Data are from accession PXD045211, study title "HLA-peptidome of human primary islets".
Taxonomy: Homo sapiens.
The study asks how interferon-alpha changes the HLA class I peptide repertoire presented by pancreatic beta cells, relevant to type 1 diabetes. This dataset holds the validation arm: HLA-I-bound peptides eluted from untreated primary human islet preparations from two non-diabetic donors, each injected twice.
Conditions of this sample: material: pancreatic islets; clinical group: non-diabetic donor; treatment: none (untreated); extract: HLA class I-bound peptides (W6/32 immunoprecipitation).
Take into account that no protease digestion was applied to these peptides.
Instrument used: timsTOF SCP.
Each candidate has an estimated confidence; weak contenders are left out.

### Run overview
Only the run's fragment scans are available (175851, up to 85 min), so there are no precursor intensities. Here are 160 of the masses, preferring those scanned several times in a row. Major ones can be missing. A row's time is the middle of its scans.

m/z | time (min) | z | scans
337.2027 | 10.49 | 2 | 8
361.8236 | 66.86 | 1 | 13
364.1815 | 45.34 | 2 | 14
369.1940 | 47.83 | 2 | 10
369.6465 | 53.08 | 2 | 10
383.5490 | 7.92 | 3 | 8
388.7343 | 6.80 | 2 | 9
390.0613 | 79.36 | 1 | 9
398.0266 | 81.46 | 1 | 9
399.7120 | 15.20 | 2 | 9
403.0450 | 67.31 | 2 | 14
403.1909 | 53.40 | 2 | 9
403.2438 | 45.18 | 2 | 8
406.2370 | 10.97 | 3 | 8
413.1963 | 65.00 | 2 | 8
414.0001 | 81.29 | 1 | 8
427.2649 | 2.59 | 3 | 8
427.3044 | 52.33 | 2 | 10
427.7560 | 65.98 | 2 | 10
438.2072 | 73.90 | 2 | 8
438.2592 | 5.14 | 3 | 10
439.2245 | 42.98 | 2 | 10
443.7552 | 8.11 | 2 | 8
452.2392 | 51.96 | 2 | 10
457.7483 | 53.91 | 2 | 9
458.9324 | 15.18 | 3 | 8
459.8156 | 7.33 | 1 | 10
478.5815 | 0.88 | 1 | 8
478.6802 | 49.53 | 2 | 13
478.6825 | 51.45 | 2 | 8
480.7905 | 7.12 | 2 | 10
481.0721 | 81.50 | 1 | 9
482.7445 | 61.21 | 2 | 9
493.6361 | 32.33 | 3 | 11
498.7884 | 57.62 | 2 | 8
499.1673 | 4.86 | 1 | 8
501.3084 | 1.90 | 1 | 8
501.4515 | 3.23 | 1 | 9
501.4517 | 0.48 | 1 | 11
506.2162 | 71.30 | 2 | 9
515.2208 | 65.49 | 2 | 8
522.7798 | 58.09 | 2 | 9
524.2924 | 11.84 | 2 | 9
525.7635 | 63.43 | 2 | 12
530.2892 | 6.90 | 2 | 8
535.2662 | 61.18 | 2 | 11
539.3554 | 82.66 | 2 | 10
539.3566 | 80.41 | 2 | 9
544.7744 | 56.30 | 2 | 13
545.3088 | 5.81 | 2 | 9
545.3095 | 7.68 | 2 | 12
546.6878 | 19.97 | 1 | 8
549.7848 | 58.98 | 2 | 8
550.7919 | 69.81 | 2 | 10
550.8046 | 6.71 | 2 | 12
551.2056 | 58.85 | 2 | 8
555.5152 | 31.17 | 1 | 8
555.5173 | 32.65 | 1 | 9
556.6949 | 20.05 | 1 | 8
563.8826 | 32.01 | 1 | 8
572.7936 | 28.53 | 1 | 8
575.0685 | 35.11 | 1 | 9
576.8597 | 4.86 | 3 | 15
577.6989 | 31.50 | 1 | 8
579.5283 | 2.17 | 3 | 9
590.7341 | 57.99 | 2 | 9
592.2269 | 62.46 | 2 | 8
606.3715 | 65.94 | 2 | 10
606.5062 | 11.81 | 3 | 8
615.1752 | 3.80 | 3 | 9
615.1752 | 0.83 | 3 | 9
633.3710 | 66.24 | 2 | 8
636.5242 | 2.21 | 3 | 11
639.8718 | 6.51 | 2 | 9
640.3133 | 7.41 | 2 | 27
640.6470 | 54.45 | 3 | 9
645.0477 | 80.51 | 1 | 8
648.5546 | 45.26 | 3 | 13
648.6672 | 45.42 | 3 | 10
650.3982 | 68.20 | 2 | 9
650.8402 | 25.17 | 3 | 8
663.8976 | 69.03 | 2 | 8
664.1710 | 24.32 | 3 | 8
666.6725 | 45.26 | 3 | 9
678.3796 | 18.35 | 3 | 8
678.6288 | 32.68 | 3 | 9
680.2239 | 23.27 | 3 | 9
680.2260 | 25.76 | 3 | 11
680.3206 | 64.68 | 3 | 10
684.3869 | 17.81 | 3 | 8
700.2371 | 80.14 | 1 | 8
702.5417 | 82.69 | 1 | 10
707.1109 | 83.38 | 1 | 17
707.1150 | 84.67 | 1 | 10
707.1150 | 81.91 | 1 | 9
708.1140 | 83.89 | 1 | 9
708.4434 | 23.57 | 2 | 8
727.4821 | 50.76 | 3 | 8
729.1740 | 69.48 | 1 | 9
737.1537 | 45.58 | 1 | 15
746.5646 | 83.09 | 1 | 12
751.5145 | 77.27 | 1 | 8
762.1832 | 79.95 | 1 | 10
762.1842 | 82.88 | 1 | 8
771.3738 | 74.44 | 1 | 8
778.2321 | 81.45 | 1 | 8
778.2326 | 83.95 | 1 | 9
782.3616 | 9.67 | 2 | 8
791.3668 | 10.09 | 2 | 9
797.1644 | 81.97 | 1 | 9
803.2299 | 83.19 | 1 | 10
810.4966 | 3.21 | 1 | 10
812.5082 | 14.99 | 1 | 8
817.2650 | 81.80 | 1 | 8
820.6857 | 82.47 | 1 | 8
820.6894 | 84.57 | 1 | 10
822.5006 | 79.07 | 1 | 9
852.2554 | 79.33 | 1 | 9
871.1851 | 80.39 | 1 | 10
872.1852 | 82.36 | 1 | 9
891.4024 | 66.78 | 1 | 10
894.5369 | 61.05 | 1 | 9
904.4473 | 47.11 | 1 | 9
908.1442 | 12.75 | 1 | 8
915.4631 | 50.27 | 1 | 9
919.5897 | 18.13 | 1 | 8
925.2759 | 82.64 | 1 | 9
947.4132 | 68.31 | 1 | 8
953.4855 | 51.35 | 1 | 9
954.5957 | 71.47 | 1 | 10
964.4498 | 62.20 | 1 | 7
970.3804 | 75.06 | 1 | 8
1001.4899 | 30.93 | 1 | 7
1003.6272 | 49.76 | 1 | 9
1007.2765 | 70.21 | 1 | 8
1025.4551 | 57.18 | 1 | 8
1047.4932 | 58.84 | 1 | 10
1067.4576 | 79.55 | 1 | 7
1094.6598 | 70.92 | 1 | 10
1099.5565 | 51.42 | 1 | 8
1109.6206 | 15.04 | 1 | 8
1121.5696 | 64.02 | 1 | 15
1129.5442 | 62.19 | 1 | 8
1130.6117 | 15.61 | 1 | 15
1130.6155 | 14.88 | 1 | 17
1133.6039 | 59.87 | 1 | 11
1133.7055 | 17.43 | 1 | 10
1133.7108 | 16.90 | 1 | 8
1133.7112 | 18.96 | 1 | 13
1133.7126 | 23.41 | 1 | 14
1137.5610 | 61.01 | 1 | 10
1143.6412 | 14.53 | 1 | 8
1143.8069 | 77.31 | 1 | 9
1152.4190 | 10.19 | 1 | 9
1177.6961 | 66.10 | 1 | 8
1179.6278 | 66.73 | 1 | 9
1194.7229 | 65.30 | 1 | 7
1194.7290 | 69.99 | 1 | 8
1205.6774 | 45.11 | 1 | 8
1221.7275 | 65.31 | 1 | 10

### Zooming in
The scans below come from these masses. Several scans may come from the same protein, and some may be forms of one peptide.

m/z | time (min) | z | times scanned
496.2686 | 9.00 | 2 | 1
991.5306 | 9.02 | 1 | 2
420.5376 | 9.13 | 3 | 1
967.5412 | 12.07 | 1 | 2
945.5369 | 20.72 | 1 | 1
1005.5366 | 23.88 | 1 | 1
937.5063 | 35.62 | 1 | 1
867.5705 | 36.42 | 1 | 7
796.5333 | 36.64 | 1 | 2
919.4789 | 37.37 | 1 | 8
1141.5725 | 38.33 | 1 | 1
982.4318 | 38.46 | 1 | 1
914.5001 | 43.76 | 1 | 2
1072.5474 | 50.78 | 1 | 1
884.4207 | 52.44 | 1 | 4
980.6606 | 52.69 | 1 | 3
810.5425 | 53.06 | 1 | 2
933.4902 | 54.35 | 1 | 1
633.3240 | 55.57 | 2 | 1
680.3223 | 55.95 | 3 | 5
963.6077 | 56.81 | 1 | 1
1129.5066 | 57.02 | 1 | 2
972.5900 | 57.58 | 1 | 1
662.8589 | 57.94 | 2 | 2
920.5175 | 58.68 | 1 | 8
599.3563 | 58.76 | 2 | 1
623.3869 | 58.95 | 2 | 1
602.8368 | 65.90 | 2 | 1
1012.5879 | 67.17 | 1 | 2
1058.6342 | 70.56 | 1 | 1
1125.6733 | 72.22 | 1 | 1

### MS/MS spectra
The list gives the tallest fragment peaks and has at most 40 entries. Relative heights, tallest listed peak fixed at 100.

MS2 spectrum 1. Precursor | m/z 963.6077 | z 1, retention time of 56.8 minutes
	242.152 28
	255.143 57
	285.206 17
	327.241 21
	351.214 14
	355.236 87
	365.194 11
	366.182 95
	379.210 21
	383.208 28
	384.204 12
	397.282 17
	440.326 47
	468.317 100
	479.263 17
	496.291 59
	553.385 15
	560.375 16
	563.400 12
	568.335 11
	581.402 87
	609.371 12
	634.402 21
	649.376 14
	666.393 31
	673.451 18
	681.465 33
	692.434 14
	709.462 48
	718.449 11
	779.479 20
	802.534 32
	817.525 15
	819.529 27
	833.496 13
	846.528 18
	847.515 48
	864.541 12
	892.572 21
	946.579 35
Likeliest peptide: ALLGILQHV - 0.99
Source protein: NudC domain-containing protein 3 (NUDCD3, Q8IVD9)
Fragment matches:
int LQ	242.15
y2	255.14
a4	327.24
b4	355.24
y3-H2O	365.19
int LQH	379.21
y3	383.21
int LLGI	397.28
a5	440.33
b5	468.32
y4-NH3	479.26
y4	496.29
b6-H2O	563.40
b6	581.40
y5	609.37
y6-NH3	649.38
y6	666.39
a7	681.47
b7-NH3	692.43
b7	709.46
y7	779.48
b8	846.53
y8	892.57
prec-NH3	946.58

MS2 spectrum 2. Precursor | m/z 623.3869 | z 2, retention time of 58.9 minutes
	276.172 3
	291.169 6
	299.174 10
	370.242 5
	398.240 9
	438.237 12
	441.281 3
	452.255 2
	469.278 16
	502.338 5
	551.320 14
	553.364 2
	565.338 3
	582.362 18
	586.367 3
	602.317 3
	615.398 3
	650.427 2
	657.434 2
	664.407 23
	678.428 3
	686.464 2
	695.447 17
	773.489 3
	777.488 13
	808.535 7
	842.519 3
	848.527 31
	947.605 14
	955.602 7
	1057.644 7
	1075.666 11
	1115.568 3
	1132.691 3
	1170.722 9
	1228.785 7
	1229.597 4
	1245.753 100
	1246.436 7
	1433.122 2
Likeliest peptide: LGQVAILLFKSG - 0.99
Source protein: Dynein light chain 1, cytoplasmic (DYNLL1, P63167) (or a close relative)
Fragment matches:
int FK	276.17
y3	291.17
b3	299.17
a4	370.24
b4	398.24
y4	438.24
a5	441.28
b5-NH3	452.26
b5	469.28
int LLFK	502.34
y5	551.32
b6-NH3	565.34
b6	582.36
y6	664.41
b7-NH3	678.43
b7	695.45
y7	777.49
b8	808.54
y8	848.53
y9	947.61
b9	955.60
y10-H2O	1057.64
y10	1075.67
y11	1132.69
b11	1170.72
prec	1245.75

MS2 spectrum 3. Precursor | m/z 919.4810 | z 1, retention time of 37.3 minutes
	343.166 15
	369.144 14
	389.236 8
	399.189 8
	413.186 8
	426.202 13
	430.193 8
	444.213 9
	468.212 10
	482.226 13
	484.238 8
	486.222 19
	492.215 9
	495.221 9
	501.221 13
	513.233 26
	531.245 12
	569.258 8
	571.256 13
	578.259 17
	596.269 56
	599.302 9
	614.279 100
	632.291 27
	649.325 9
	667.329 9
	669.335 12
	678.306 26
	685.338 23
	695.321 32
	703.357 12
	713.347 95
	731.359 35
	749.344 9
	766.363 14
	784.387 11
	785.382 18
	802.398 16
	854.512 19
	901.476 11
Likeliest peptide: NLDSTTVAV - 0.99
Source protein: Cysteine and glycine-rich protein 1 (CSRP1, P21291)
Fragment matches:
b3	343.17
y4	389.24
b4	430.19
b5-H2O	513.23
b5	531.25
b6-H2O	614.28
b6	632.29
a7	703.36
b7-H2O	713.35
b7	731.36
b8-H2O	784.39
b8-NH3	785.38
b8	802.40
prec-H2O	901.48

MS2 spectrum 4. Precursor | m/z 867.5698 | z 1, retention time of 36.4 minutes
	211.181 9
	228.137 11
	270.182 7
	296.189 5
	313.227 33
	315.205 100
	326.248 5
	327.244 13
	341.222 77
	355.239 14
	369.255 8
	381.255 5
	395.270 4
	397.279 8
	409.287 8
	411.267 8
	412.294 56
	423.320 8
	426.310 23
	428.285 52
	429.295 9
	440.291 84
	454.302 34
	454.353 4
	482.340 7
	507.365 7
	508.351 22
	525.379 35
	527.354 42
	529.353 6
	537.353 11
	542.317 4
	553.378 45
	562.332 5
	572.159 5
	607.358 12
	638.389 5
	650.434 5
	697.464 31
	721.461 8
Likeliest peptide: AVGLVLPAK - 0.99
Source protein: Short-chain dehydrogenase/reductase 3 (DHRS3, O75911)
Fragment matches:
b3	228.14
int VGL	270.18
a4	313.23
y3	315.21
int LVL	326.25
b4	341.22
int VGLV	369.26
int VLPA	381.26
y4-NH3	411.27
a5	412.29
y4	428.29
y4 iso1	429.30
b5	440.29
a6	525.38
y5	527.35
b6	553.38
b7	650.43
y7	697.46
b8	721.46

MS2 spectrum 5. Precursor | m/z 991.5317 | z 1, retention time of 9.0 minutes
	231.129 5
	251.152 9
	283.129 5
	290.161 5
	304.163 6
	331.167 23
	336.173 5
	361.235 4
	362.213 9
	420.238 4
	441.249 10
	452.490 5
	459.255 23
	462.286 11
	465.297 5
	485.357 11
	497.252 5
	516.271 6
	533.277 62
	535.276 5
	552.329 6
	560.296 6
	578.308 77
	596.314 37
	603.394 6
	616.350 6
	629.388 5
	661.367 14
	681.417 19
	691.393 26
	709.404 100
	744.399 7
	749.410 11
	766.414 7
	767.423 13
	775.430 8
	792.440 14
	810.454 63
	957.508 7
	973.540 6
Likeliest peptide: GTATKHLTY - 0.99
Source protein: DNA topoisomerase 2-beta (TOP2B, Q02880)
Fragment matches:
int HL	251.15
y2	283.13
b4	331.17
b5-H2O	441.25
b5	459.26
y4	533.28
b6-H2O	578.31
b6	596.31
y5	661.37
b7-H2O	691.39
b7	709.40
y6-H2O	744.40
b8-H2O	792.44
b8	810.45
prec-H2O	973.54

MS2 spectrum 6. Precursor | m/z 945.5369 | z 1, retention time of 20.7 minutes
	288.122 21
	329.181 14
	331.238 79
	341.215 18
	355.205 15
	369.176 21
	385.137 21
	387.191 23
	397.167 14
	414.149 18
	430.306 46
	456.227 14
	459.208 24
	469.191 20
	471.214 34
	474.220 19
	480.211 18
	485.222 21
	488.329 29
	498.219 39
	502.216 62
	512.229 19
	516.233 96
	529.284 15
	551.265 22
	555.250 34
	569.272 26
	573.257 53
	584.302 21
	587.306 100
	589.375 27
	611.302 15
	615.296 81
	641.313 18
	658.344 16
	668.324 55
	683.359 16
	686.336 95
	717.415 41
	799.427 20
Likeliest peptide: LDETGVALK - 0.99
Source protein: DNA topoisomerase 2-beta (TOP2B, Q02880)
Fragment matches:
int ETG	288.12
int TGVA	329.18
y3	331.24
int GVAL	341.22
int ETGV	387.19
y4	430.31
b4	459.21
b5-H2O	498.22
b5	516.23
a6	587.31
b6	615.30
a7	658.34
b7-H2O	668.32
b7	686.34
y7	717.42
b8	799.43

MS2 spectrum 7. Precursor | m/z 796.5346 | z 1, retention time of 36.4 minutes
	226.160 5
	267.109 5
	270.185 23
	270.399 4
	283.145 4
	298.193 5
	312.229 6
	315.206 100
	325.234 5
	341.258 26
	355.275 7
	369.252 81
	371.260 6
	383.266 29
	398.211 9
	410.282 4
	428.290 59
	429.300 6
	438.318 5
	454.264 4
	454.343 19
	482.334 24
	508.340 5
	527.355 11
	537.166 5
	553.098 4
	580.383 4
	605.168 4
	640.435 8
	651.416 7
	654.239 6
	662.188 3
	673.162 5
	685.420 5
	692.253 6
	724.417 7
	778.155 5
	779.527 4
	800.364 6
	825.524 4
Relative to scan 4, this peptide measures about 71.04 Da lighter. Recurring here: scan 4's y3, y4 and y5. Moved by the same mass: scan 4's b4 to 270.19 (b3 here), b5 to 369.25 (b4 here), b6 to 482.33 (b5 here).
Likeliest peptide: VGLVLPAK - 0.99
Source protein: Short-chain dehydrogenase/reductase 3 (DHRS3, O75911)
Fragment matches:
b3	270.19
y3	315.21
a4	341.26
b4	369.25
int GLVL	383.27
y4-H2O	410.28
y4	428.29
y4 iso1	429.30
a5	454.34
b5	482.33
y5	527.36
y6	640.44
prec-NH3	779.53

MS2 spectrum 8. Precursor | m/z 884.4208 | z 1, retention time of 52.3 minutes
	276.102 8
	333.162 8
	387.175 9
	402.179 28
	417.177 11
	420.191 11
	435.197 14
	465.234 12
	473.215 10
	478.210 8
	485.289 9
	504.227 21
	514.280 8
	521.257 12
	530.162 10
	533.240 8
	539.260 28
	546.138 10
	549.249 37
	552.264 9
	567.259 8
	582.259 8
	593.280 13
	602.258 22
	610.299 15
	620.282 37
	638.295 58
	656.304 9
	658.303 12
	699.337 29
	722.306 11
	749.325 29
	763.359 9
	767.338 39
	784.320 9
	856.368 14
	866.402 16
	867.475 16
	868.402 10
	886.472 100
Likeliest peptide: GQFSFAEV - 0.99
Source protein: BBSome complex member BBS7 (BBS7, Q8IWZ6)
Fragment matches:
b3	333.16
b4-H2O	402.18
b4	420.19
y4	465.23
a5	539.26
b5-H2O	549.25
y5	552.26
b5	567.26
a6	610.30
b6-H2O	620.28
b6	638.30
y6	699.34
b7-H2O	749.33
b7	767.34
prec-H2O	866.40

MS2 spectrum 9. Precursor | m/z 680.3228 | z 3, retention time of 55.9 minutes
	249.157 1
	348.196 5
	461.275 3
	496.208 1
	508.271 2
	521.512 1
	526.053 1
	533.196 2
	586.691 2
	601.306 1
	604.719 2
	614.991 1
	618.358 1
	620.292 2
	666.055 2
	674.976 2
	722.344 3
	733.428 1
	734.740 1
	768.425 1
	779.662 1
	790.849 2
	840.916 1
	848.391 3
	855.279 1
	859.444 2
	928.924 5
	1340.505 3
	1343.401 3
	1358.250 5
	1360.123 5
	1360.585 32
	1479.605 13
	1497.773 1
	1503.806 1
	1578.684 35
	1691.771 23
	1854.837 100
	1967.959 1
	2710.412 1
Likeliest peptide: not identified

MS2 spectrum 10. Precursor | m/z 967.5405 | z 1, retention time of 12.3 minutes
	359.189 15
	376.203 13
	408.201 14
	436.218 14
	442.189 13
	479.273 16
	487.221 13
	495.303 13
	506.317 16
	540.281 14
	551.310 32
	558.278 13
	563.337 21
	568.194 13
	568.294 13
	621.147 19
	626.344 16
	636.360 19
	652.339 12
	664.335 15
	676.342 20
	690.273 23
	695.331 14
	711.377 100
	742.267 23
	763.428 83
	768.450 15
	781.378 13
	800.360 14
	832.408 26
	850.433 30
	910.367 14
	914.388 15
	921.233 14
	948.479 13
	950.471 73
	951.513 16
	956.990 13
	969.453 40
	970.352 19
Likeliest peptide: KQHGVNVSV - 0.99
Source protein: Ubiquitin-associated protein 2-like (UBAP2L, Q14157)
Fragment matches:
int HGVN	408.20
a6	636.36
b6	664.34
y7	711.38
b7	763.43
b8	850.43
prec-NH3	950.47

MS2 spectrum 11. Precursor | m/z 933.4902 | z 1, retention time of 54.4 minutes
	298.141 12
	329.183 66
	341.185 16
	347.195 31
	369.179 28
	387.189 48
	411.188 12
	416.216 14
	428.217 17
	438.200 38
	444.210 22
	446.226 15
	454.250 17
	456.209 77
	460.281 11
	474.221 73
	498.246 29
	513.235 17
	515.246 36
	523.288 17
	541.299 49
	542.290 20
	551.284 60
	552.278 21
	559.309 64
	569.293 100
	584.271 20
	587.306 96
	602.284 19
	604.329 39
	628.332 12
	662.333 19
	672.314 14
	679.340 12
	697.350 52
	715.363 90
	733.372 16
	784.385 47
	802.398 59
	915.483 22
Likeliest peptide: SLADSLQSL - 0.99
Source protein: Rho GTPase-activating protein 29 (ARHGAP29, Q52LW3)
Fragment matches:
y3-H2O	329.18
y3	347.20
b4-H2O	369.18
b4	387.19
int SLQS	416.22
int DSLQ	444.21
a5	446.23
b5-H2O	456.21
y4	460.28
b5	474.22
a6	559.31
b6-H2O	569.29
b6	587.31
y6	662.33
b7-H2O	697.35
b7	715.36
y7	733.37
b8-H2O	784.39
b8	802.40
prec-H2O	915.48

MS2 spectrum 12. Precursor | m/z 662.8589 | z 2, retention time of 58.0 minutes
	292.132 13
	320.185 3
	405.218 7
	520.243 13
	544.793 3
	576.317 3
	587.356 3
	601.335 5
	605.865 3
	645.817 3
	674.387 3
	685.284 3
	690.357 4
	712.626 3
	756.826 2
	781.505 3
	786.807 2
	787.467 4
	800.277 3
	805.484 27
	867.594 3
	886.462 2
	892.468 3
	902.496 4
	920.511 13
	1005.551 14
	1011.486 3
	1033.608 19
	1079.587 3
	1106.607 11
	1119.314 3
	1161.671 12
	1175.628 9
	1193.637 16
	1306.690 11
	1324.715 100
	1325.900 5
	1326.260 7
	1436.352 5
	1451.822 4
Likeliest peptide: YQLDPKFITSI - 0.99
Source protein: Epithelial cell adhesion molecule (EPCAM, P16422)
Fragment matches:
b2	292.13
y3	320.19
b3	405.22
b4	520.24
b9-H2O++	544.79
int PKFIT	587.36
int PKFITS	674.39
y7-H2O	787.47
y7	805.48
b7	892.47
y8-H2O	902.50
y8	920.51
b8	1005.55
y9	1033.61
b9	1106.61
y10	1161.67
b10-H2O	1175.63
b10	1193.64
prec	1324.72

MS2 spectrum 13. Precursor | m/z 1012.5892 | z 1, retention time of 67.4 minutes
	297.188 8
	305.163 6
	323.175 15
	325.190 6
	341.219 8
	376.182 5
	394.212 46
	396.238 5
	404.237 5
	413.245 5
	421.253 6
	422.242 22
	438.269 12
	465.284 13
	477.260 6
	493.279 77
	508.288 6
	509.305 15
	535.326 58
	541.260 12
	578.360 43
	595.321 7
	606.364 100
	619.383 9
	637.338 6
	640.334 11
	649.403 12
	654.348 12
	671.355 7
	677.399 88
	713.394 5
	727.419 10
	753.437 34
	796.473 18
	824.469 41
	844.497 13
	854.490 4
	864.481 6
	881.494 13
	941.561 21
Likeliest peptide: APPQVLAFGL - 0.99
Source protein: Epithelial cell adhesion molecule (EPCAM, P16422)
Fragment matches:
int PPQ	323.18
int PQV	325.19
int QVL	341.22
b4	394.21
int PPQV	422.24
int PQVL	438.27
a5	465.28
b5	493.28
int PQVLA	509.31
int PPQVL	535.33
b6	606.36
y6	619.38
a7	649.40
b7	677.40
a8	796.47
b8	824.47
y8	844.50
b9	881.49
y9	941.56

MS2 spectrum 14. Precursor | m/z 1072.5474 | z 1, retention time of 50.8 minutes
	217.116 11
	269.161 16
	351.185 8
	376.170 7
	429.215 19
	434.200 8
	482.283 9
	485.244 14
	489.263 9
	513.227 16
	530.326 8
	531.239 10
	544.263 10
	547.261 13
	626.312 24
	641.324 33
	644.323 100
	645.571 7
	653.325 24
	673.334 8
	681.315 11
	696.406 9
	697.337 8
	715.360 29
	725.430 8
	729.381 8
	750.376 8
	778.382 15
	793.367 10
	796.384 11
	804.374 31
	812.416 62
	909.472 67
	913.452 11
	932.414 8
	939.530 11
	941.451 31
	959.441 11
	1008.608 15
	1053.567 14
Likeliest peptide: YPPAPFMHI - 0.99
Source protein: Ubiquitin-associated protein 2-like (UBAP2L, Q14157)
Fragment matches:
y2	269.16
int PFM	376.17
b4	429.22
int PFMH	513.23
int PAPFM	544.26
y4	547.26
y5	644.32
b6	673.33
int PAPFMH	681.32
y6	715.36
b7	804.37
y7	812.42
y8	909.47

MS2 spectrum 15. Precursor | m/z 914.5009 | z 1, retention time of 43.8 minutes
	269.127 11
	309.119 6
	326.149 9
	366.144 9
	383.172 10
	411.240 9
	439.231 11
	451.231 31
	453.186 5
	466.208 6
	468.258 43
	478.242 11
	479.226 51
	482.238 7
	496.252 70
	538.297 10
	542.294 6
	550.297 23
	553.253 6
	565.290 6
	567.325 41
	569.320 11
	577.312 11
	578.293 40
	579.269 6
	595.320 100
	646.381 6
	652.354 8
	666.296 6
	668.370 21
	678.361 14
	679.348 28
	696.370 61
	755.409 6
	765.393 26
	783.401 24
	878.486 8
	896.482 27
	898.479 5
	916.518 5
Likeliest peptide: GPNGGIVTSL - 0.99
Source protein: GPN-loop GTPase 1 (GPN1, Q9HCN4)
Fragment matches:
b3	269.13
b4	326.15
b5-NH3	366.14
b5	383.17
int PNGGI	439.23
a6	468.26
b6-H2O	478.24
b6-NH3	479.23
b6	496.25
int PNGGIV	538.30
a7	567.33
b7-H2O	577.31
b7-NH3	578.29
b7	595.32
y7	646.38
a8	668.37
b8-H2O	678.36
b8-NH3	679.35
b8	696.37
a9	755.41
b9-H2O	765.39
b9	783.40
prec-H2O	896.48

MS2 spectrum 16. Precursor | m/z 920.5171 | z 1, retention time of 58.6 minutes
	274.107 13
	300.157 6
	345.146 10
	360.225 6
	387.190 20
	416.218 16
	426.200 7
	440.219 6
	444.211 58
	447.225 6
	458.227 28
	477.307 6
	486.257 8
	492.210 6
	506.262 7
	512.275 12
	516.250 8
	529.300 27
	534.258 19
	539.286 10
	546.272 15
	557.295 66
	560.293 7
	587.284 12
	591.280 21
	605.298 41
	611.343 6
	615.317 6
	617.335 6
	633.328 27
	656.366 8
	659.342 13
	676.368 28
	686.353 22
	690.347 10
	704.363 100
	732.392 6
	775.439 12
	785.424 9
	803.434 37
Likeliest peptide: AVSGEIFVV - 0.99
Source protein: DNA topoisomerase 2-beta (TOP2B, Q02880)
Fragment matches:
int SGE	274.11
int GEI	300.16
int IFV	360.23
int SGEI	387.19
a5	416.22
b5-H2O	426.20
b5	444.21
int GEIF	447.23
y4	477.31
a6	529.30
b6-H2O	539.29
b6	557.30
a7	676.37
b7-H2O	686.35
b7	704.36
y7-H2O	732.39
a8	775.44
b8-H2O	785.42
b8	803.43

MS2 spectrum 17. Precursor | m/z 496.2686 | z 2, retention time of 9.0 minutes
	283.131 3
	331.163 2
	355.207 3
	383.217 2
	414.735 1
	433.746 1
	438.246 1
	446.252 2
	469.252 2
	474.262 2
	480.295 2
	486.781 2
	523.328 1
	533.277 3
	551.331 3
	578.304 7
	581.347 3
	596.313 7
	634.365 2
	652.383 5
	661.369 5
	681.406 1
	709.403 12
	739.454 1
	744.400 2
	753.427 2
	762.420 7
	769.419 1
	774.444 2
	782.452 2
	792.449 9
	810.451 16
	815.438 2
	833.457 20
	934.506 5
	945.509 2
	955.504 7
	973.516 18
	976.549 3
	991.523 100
Same neutral mass as scan 5, in a different charge state and at about the same time. Shared peaks include that scan's b4, b6, b7, b8, y2, y4 and y5.
Likeliest peptide: GTATKHLTY - 0.99
Source protein: DNA topoisomerase 2-beta (TOP2B, Q02880)
Fragment matches:
y2	283.13
b4	331.16
b7++	355.21
int ATKH	438.25
int TKHL	480.30
y4	533.28
b6-H2O	578.30
b6	596.31
y5	661.37
a7	681.41
b7	709.40
y6	762.42
a8	782.45
b8-H2O	792.45
b8	810.45
y7	833.46
y8	934.51
prec	991.52

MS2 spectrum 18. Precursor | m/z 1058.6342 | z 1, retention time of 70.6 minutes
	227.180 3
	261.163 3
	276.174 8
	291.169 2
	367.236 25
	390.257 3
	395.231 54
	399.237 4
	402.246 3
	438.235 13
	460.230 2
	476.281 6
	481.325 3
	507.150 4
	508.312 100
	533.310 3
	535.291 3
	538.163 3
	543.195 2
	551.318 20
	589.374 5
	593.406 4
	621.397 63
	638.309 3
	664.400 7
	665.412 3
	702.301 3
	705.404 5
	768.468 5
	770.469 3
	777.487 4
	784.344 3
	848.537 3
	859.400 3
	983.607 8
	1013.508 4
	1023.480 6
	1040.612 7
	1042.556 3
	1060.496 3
Relative to scan 2, this peptide measures about 187.13 Da lighter. Recurring here: scan 2's y3, y4, y5, y6, y7 and y8. Moved by the same mass: that scan's b6 to 395.23 (b4 here), b7 to 508.31 (b5 here), b8 to 621.40 (b6 here), b9 to 768.47 (b7 here), b11 to 983.61 (b9 here).
Likeliest peptide: [Gln->pyro-Glu]-QVAILLFKSG - 0.99
Source protein: Dynein light chain 1, cytoplasmic (DYNLL1, P63167) (or a close relative)
Fragment matches:
int IL	227.18
int LF	261.16
int FK	276.17
y3	291.17
a4	367.24
b4	395.23
y4	438.24
int LFKS	476.28
b5	508.31
y5-H2O	533.31
y5	551.32
a6	593.41
b6	621.40
y6	664.40
y6 iso1	665.41
b7	768.47
y7	777.49
y8	848.54
b9	983.61
prec-H2O	1040.61

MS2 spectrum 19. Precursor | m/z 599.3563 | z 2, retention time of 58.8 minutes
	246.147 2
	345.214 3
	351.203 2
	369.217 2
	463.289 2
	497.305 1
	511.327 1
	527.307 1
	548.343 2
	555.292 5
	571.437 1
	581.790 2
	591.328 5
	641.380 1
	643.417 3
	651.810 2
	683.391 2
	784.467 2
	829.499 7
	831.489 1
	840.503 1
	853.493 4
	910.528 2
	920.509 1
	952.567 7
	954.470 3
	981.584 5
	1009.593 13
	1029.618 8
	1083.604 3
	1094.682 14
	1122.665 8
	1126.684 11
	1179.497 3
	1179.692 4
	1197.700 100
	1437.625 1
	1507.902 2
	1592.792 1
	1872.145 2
Likeliest peptide: APSLWKGLVGIG - 0.99
Source protein: ER membrane protein complex subunit 5 (MMGT1, Q8N4V1)
Fragment matches:
y3	246.15
y4	345.21
b4-H2O	351.20
b4	369.22
y9-NH3++	463.29
a5	527.31
b5	555.29
y7	643.42
b6	683.39
y8	829.50
b8	853.49
b9	952.57
a10	981.58
b10	1009.59
y10	1029.62
a11	1094.68
b11	1122.67
y11	1126.68
prec	1197.70

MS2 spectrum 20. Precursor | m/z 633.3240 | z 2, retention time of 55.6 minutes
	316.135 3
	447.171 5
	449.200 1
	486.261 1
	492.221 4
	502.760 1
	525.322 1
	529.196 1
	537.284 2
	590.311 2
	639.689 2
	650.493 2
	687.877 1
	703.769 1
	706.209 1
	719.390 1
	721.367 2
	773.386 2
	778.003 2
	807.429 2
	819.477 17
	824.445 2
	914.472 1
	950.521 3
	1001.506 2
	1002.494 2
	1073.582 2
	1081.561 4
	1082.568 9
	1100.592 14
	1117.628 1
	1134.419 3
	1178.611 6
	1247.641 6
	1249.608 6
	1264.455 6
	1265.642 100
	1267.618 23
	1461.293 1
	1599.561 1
Likeliest peptide: SPMMPRITSVF - 0.99
Source protein: Zinc finger protein 518A (ZNF518A, Q6AHZ1)
Fragment matches:
b3	316.14
b4	447.17
y7	819.48
b8	914.47
y8	950.52
b9	1001.51
b9 iso1	1002.49
y9	1081.56
b10-H2O	1082.57
b10	1100.59
y10	1178.61
prec	1265.64

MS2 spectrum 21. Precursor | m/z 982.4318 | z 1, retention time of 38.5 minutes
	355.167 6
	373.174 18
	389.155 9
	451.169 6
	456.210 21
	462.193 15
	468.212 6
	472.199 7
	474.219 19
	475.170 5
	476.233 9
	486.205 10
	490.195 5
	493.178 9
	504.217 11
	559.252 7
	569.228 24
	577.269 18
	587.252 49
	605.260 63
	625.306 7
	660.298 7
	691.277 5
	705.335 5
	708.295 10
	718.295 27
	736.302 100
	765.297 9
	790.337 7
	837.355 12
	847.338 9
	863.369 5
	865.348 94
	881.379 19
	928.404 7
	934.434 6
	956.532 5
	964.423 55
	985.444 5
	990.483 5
Likeliest peptide: TPSSTMMEV - 0.99
Source protein: Ubiquitin-associated protein 2-like (UBAP2L, Q14157)
Fragment matches:
b4-H2O	355.17
b4	373.17
int STMM	451.17
b5-H2O	456.21
b5	474.22
int TMME	493.18
int PSSTM	504.22
a6	577.27
b6-H2O	587.25
b6	605.26
b7-H2O	718.30
b7	736.30
a8	837.36
b8-H2O	847.34
y8-H2O	863.37
b8	865.35
y8	881.38
prec-H2O	964.42

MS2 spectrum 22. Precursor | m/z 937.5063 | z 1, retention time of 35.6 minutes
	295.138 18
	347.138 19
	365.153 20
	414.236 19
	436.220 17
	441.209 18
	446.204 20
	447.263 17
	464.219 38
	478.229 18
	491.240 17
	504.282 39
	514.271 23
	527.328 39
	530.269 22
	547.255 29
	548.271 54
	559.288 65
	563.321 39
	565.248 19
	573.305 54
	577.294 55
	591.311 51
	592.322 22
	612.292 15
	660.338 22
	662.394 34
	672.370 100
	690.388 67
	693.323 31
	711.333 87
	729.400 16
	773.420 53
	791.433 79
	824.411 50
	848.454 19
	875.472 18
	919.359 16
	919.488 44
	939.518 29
Likeliest peptide: IIYGGSVTGA - 0.99
Source protein: Triosephosphate isomerase (TPI1, P60174)
Fragment matches:
int YGGS	365.15
b4	447.26
y6	491.24
b5	504.28
y7-H2O	530.27
y7	548.27
a6	563.32
b6-H2O	573.31
b6	591.31
b6 iso1	592.32
a7	662.39
b7-H2O	672.37
b7	690.39
y8-H2O	693.32
y8	711.33
b8-H2O	773.42
b8	791.43
y9	824.41
b9	848.45
prec-H2O	919.49

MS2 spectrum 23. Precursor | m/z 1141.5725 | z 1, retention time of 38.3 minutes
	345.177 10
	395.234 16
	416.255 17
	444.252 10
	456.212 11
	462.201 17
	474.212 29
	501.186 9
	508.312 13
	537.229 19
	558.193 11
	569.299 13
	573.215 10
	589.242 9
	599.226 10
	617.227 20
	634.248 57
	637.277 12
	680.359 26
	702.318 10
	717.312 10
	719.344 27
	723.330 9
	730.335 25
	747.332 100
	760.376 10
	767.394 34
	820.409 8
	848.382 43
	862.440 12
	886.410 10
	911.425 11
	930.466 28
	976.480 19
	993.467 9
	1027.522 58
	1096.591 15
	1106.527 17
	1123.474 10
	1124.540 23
Likeliest peptide: NPYSGDLTKF - 0.99
Source protein: Ubiquitin-associated protein 2-like (UBAP2L, Q14157)
Fragment matches:
y3	395.23
b4	462.20
y4	508.31
b6-NH3	617.23
b6	634.25
y6	680.36
a7	719.34
b7	747.33
y7	767.39
b8	848.38
y8	930.47
b9	976.48
y9	1027.52
prec-NH3	1124.54

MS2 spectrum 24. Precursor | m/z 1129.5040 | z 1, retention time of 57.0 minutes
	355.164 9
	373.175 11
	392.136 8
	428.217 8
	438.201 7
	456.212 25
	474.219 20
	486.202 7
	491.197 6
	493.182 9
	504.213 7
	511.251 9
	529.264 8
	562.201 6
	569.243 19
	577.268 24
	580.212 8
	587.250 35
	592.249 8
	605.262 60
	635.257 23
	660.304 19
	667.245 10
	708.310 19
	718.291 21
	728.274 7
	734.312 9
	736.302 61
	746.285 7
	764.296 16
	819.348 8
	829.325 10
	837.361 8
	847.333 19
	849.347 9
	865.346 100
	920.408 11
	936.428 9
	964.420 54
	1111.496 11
Against scan 21, this peptide measures about 147.07 Da heavier. The peaks in common include scan 21's b4, b5, b6, b7 and b8.
Likeliest peptide: TPSSTMMEVF - 0.99
Source protein: Ubiquitin-associated protein 2-like (UBAP2L, Q14157)
Fragment matches:
b4	373.18
int MME	392.14
b5-H2O	456.21
b5	474.22
int MMEV	491.20
int TMME	493.18
int PSSTM	504.21
a6	577.27
b6-H2O	587.25
b6	605.26
int PSSTMM	635.26
a7	708.31
b7-H2O	718.29
b7	736.30
a8	837.36
b8-H2O	847.33
b8	865.35
a9	936.43
b9	964.42
prec-H2O	1111.50

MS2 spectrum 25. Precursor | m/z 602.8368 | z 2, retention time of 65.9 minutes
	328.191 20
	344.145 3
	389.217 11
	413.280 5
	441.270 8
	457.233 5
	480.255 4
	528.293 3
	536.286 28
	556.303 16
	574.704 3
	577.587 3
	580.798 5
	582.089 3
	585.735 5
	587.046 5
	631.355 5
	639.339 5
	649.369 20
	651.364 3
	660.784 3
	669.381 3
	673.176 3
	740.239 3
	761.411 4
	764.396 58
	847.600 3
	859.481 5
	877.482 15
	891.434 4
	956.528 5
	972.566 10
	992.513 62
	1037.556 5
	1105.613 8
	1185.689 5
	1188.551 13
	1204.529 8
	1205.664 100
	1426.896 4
Likeliest peptide: VLDLDLFRVD - 0.99
Source protein: Serine--tRNA ligase, cytoplasmic (SARS1, P49591)
Fragment matches:
b3	328.19
int DLD	344.15
y3	389.22
a4	413.28
b4	441.27
int LDLD	457.23
y4	536.29
b5	556.30
y5-H2O	631.36
y5	649.37
b6-H2O	651.36
b6	669.38
y6	764.40
y7-H2O	859.48
y7	877.48
b8	972.57
y8	992.51
y9	1105.61

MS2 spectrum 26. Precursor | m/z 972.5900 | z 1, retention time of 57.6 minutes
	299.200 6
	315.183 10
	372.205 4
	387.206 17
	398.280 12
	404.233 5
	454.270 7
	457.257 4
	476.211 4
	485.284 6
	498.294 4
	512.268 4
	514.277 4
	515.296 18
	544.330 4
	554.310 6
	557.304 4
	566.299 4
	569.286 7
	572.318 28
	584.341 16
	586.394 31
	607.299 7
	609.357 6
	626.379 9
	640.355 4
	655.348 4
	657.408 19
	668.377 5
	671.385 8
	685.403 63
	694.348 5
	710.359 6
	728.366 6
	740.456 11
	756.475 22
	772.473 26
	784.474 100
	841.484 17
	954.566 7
Likeliest peptide: SLWKGLVGI - 0.99
Source protein: ER membrane protein complex subunit 5 (MMGT1, Q8N4V1)
Fragment matches:
int WK	315.18
int WKG	372.21
b3	387.21
int KGLV	398.28
int LWKG	485.28
b4	515.30
a5	544.33
b5-H2O	554.31
b5	572.32
y6	586.39
a6	657.41
b6-NH3	668.38
b6	685.40
a7	756.48
y7	772.47
b7	784.47
b8	841.48
prec-H2O	954.57

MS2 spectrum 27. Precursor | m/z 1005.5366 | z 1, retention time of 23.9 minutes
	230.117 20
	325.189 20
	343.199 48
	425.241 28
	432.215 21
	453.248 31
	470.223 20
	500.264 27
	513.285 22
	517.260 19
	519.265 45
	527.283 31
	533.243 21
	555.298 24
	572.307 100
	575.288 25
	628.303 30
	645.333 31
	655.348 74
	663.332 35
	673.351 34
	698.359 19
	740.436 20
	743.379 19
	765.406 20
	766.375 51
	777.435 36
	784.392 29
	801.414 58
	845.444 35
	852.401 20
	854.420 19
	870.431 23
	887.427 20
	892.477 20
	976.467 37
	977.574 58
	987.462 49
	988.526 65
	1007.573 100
Likeliest peptide: TQLQTTQSV - 0.99
Source protein: Ubiquitin-associated protein 2-like (UBAP2L, Q14157)
Fragment matches:
b2	230.12
b3	343.20
b4-H2O	453.25
y5-H2O	517.26
b5	572.31
b6-H2O	655.35
y6	663.33
b6	673.35
b7-NH3	784.39
b7	801.41
b8-H2O	870.43

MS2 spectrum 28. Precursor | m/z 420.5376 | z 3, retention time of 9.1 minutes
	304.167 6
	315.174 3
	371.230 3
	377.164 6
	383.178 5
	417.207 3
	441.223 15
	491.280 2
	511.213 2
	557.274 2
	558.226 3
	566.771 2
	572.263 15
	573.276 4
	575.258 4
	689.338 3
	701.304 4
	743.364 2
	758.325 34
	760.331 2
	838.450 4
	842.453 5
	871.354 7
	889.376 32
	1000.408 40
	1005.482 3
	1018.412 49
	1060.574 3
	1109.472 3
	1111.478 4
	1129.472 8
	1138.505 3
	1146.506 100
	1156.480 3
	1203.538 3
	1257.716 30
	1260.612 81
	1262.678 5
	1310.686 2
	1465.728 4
Likeliest peptide: IKEMGEMHRE - 0.99
Source protein: Epithelial cell adhesion molecule (EPCAM, P16422)
Fragment matches:
y2	304.17
b3	371.23
y3	441.22
y4	572.26
y4 iso1	573.28
y5	701.30
y6	758.33
y7-H2O	871.35
y7	889.38
y8-H2O	1000.41
y8	1018.41
y9-NH3	1129.47
y9	1146.51

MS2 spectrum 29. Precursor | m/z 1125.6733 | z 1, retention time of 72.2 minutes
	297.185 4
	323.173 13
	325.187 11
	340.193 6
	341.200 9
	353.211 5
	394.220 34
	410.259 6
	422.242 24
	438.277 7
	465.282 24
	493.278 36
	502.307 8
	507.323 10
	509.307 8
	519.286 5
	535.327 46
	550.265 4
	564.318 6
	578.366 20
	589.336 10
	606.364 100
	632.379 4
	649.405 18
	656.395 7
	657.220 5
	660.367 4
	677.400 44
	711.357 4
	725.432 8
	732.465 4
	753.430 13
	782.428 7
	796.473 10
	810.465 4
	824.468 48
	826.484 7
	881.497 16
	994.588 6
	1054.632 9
Relative to scan 13, the neutral mass is about 113.08 Da heavier. Recurring here: that scan's b5, b6, b7, b8 and b9. Moved by the same mass: scan 13's y6 to 732.47 (y7 here), y9 to 1054.63 (y10 here).
Likeliest peptide: APPQVLAFGLL - 0.99
Source protein: Epithelial cell adhesion molecule (EPCAM, P16422)
Fragment matches:
int PPQ	323.17
int PQV	325.19
int PPQV	422.24
int PQVL	438.28
a5	465.28
b5	493.28
int PQVLA	509.31
int PPQVL	535.33
a6	578.37
b6-NH3	589.34
b6	606.36
a7	649.41
b7-NH3	660.37
b7	677.40
y7	732.47
a8	796.47
b8	824.47
b9	881.50
b10	994.59
y10	1054.63

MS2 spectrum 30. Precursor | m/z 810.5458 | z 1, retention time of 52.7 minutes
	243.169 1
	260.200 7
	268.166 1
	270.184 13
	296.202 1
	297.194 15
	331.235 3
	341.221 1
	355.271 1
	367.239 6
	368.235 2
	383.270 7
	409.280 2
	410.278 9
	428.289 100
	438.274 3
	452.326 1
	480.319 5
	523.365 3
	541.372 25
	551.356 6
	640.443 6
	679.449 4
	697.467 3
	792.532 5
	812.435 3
Likeliest peptide: GLVLPAKL - 0.80 or LGVLPALK - 0.15
The fragments do not clearly separate these candidates.
Source protein: Short-chain dehydrogenase/reductase 3 (DHRS3, O75911), if the peptide is right
Fragment matches for the first candidate:
y2	260.20
b3	270.18
int PAK	297.19
y3	331.24
a4	355.27
b4	383.27
y4-H2O	410.28
y4	428.29
a5	452.33
b5	480.32
a6	523.37
y5	541.37
b6	551.36
y6	640.44
b7	679.45
prec-H2O	792.53

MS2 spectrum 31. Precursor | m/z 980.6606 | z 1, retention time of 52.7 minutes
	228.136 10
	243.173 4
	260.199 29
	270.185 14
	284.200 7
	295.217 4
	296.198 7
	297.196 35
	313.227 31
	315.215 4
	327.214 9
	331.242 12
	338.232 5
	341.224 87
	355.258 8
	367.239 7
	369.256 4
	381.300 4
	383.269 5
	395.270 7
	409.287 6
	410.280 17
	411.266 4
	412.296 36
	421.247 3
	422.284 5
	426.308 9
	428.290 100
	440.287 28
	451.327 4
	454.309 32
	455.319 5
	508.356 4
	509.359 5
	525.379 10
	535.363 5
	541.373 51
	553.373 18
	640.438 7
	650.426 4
Relative to scan 4, the neutral mass is about 113.09 Da heavier. Recurring here: scan 4's b3, b4, b5, b6 and b7. Shifted by that mass: scan 4's y3 to 428.29 (y4 here), y4 to 541.37 (y5 here), y5 to 640.44 (y6 here).
Likeliest peptide: AVGLVLPAKL - 0.99
Source protein: Short-chain dehydrogenase/reductase 3 (DHRS3, O75911)
Fragment matches:
b3	228.14
y2	260.20
int VGL	270.19
int PAK	297.20
y3-H2O	313.23
b4	341.22
int VGLV	369.26
int GLVL	383.27
y4-H2O	410.28
a5	412.30
b5-H2O	422.28
y4	428.29
b5	440.29
a6	525.38
b6-H2O	535.36
y5	541.37
b6	553.37
y6	640.44
b7	650.43

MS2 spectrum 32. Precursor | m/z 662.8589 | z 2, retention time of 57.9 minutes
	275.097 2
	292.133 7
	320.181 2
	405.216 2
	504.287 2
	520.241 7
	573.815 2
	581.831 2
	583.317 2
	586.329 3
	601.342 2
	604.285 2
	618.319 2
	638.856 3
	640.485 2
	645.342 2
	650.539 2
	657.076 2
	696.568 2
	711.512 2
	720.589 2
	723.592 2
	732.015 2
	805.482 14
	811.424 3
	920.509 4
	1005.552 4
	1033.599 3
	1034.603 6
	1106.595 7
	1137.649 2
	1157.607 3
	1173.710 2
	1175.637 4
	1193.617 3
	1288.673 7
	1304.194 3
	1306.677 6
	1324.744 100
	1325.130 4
Same precursor as scan 12 and at about the same time. Shared peaks include scan 12's b4, b8, b9, b10, y3, y7, y8 and y9.
Likeliest peptide: YQLDPKFITSI - 0.99
Source protein: Epithelial cell adhesion molecule (EPCAM, P16422)
Fragment matches:
b2-NH3	275.10
b2	292.13
y3	320.18
b3	405.22
b4	520.24
y7	805.48
y8	920.51
b8	1005.55
y9	1033.60
b9	1106.60
b10-H2O	1175.64
b10	1193.62

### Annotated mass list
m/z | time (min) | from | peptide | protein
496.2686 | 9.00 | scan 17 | GTATKHLTY | TOP2B
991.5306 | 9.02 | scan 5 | GTATKHLTY | TOP2B
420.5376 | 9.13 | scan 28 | IKEMGEMHRE | EPCAM
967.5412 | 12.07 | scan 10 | KQHGVNVSV | UBAP2L
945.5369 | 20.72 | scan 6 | LDETGVALK | TOP2B
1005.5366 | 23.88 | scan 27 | TQLQTTQSV | UBAP2L
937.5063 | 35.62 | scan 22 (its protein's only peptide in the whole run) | IIYGGSVTGA | TPI1 (rests on one peptide)
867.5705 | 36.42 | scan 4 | AVGLVLPAK | DHRS3
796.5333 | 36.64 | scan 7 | VGLVLPAK | DHRS3
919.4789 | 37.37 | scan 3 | NLDSTTVAV | CSRP1
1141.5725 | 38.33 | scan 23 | NPYSGDLTKF | UBAP2L
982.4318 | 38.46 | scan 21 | TPSSTMMEV | UBAP2L
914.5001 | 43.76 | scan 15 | GPNGGIVTSL | GPN1
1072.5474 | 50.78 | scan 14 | YPPAPFMHI | UBAP2L
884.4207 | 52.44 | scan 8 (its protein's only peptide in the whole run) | GQFSFAEV | BBS7 (rests on one peptide)
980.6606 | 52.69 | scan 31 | AVGLVLPAKL | DHRS3
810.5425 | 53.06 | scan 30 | GLVLPAKL (uncertain) | DHRS3, if the peptide is right
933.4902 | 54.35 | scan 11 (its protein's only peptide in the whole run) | SLADSLQSL | ARHGAP29 (rests on one peptide)
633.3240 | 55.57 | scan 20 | SPMMPRITSVF | ZNF518A
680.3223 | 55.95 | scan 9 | unknown | -
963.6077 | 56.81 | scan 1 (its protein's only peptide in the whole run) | ALLGILQHV | NUDCD3 (rests on one peptide)
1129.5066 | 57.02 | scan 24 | TPSSTMMEVF | UBAP2L
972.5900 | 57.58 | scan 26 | SLWKGLVGI | MMGT1
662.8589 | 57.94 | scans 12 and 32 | YQLDPKFITSI | EPCAM
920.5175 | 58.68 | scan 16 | AVSGEIFVV | TOP2B
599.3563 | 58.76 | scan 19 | APSLWKGLVGIG | MMGT1
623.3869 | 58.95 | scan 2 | LGQVAILLFKSG | DYNLL1 (or a close relative)
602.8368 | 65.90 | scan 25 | VLDLDLFRVD | SARS1
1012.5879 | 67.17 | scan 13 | APPQVLAFGL | EPCAM
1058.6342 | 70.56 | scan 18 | [Gln->pyro-Glu]-QVAILLFKSG | DYNLL1 (or a close relative)
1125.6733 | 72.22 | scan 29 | APPQVLAFGLL | EPCAM

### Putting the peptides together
- Scans 2 and 18: 2 peptides of Dynein light chain 1, cytoplasmic (DYNLL1, P63167). These scans cover residues 78-89 of its 89 residues. Each could also come from a close relative.
- Scans 4, 7 and 31: 3 peptides of Short-chain dehydrogenase/reductase 3 (DHRS3, O75911). These scans cover residues 24-33 of its 302 residues. Scan 30 may belong here too.
- Scans 5, 6, 16 and 17: 3 peptides of DNA topoisomerase 2-beta (TOP2B, Q02880). These scans cover residues 300-308, 708-716 and 929-937 of its 1626 residues.
- Scans 10, 14, 21, 23, 24 and 27: 6 peptides of Ubiquitin-associated protein 2-like (UBAP2L, Q14157). These scans cover residues 425-434, 627-635, 856-865, 939-947 and 1027-1035 of its 1087 residues.
- Scans 12, 13, 28, 29 and 32: 4 peptides of Epithelial cell adhesion molecule (EPCAM, P16422). These scans cover residues 2-12, 174-184 and 302-311 of its 314 residues.
- Scans 19 and 26: 2 peptides of ER membrane protein complex subunit 5 (MMGT1, Q8N4V1). These scans cover residues 2-13 of its 131 residues.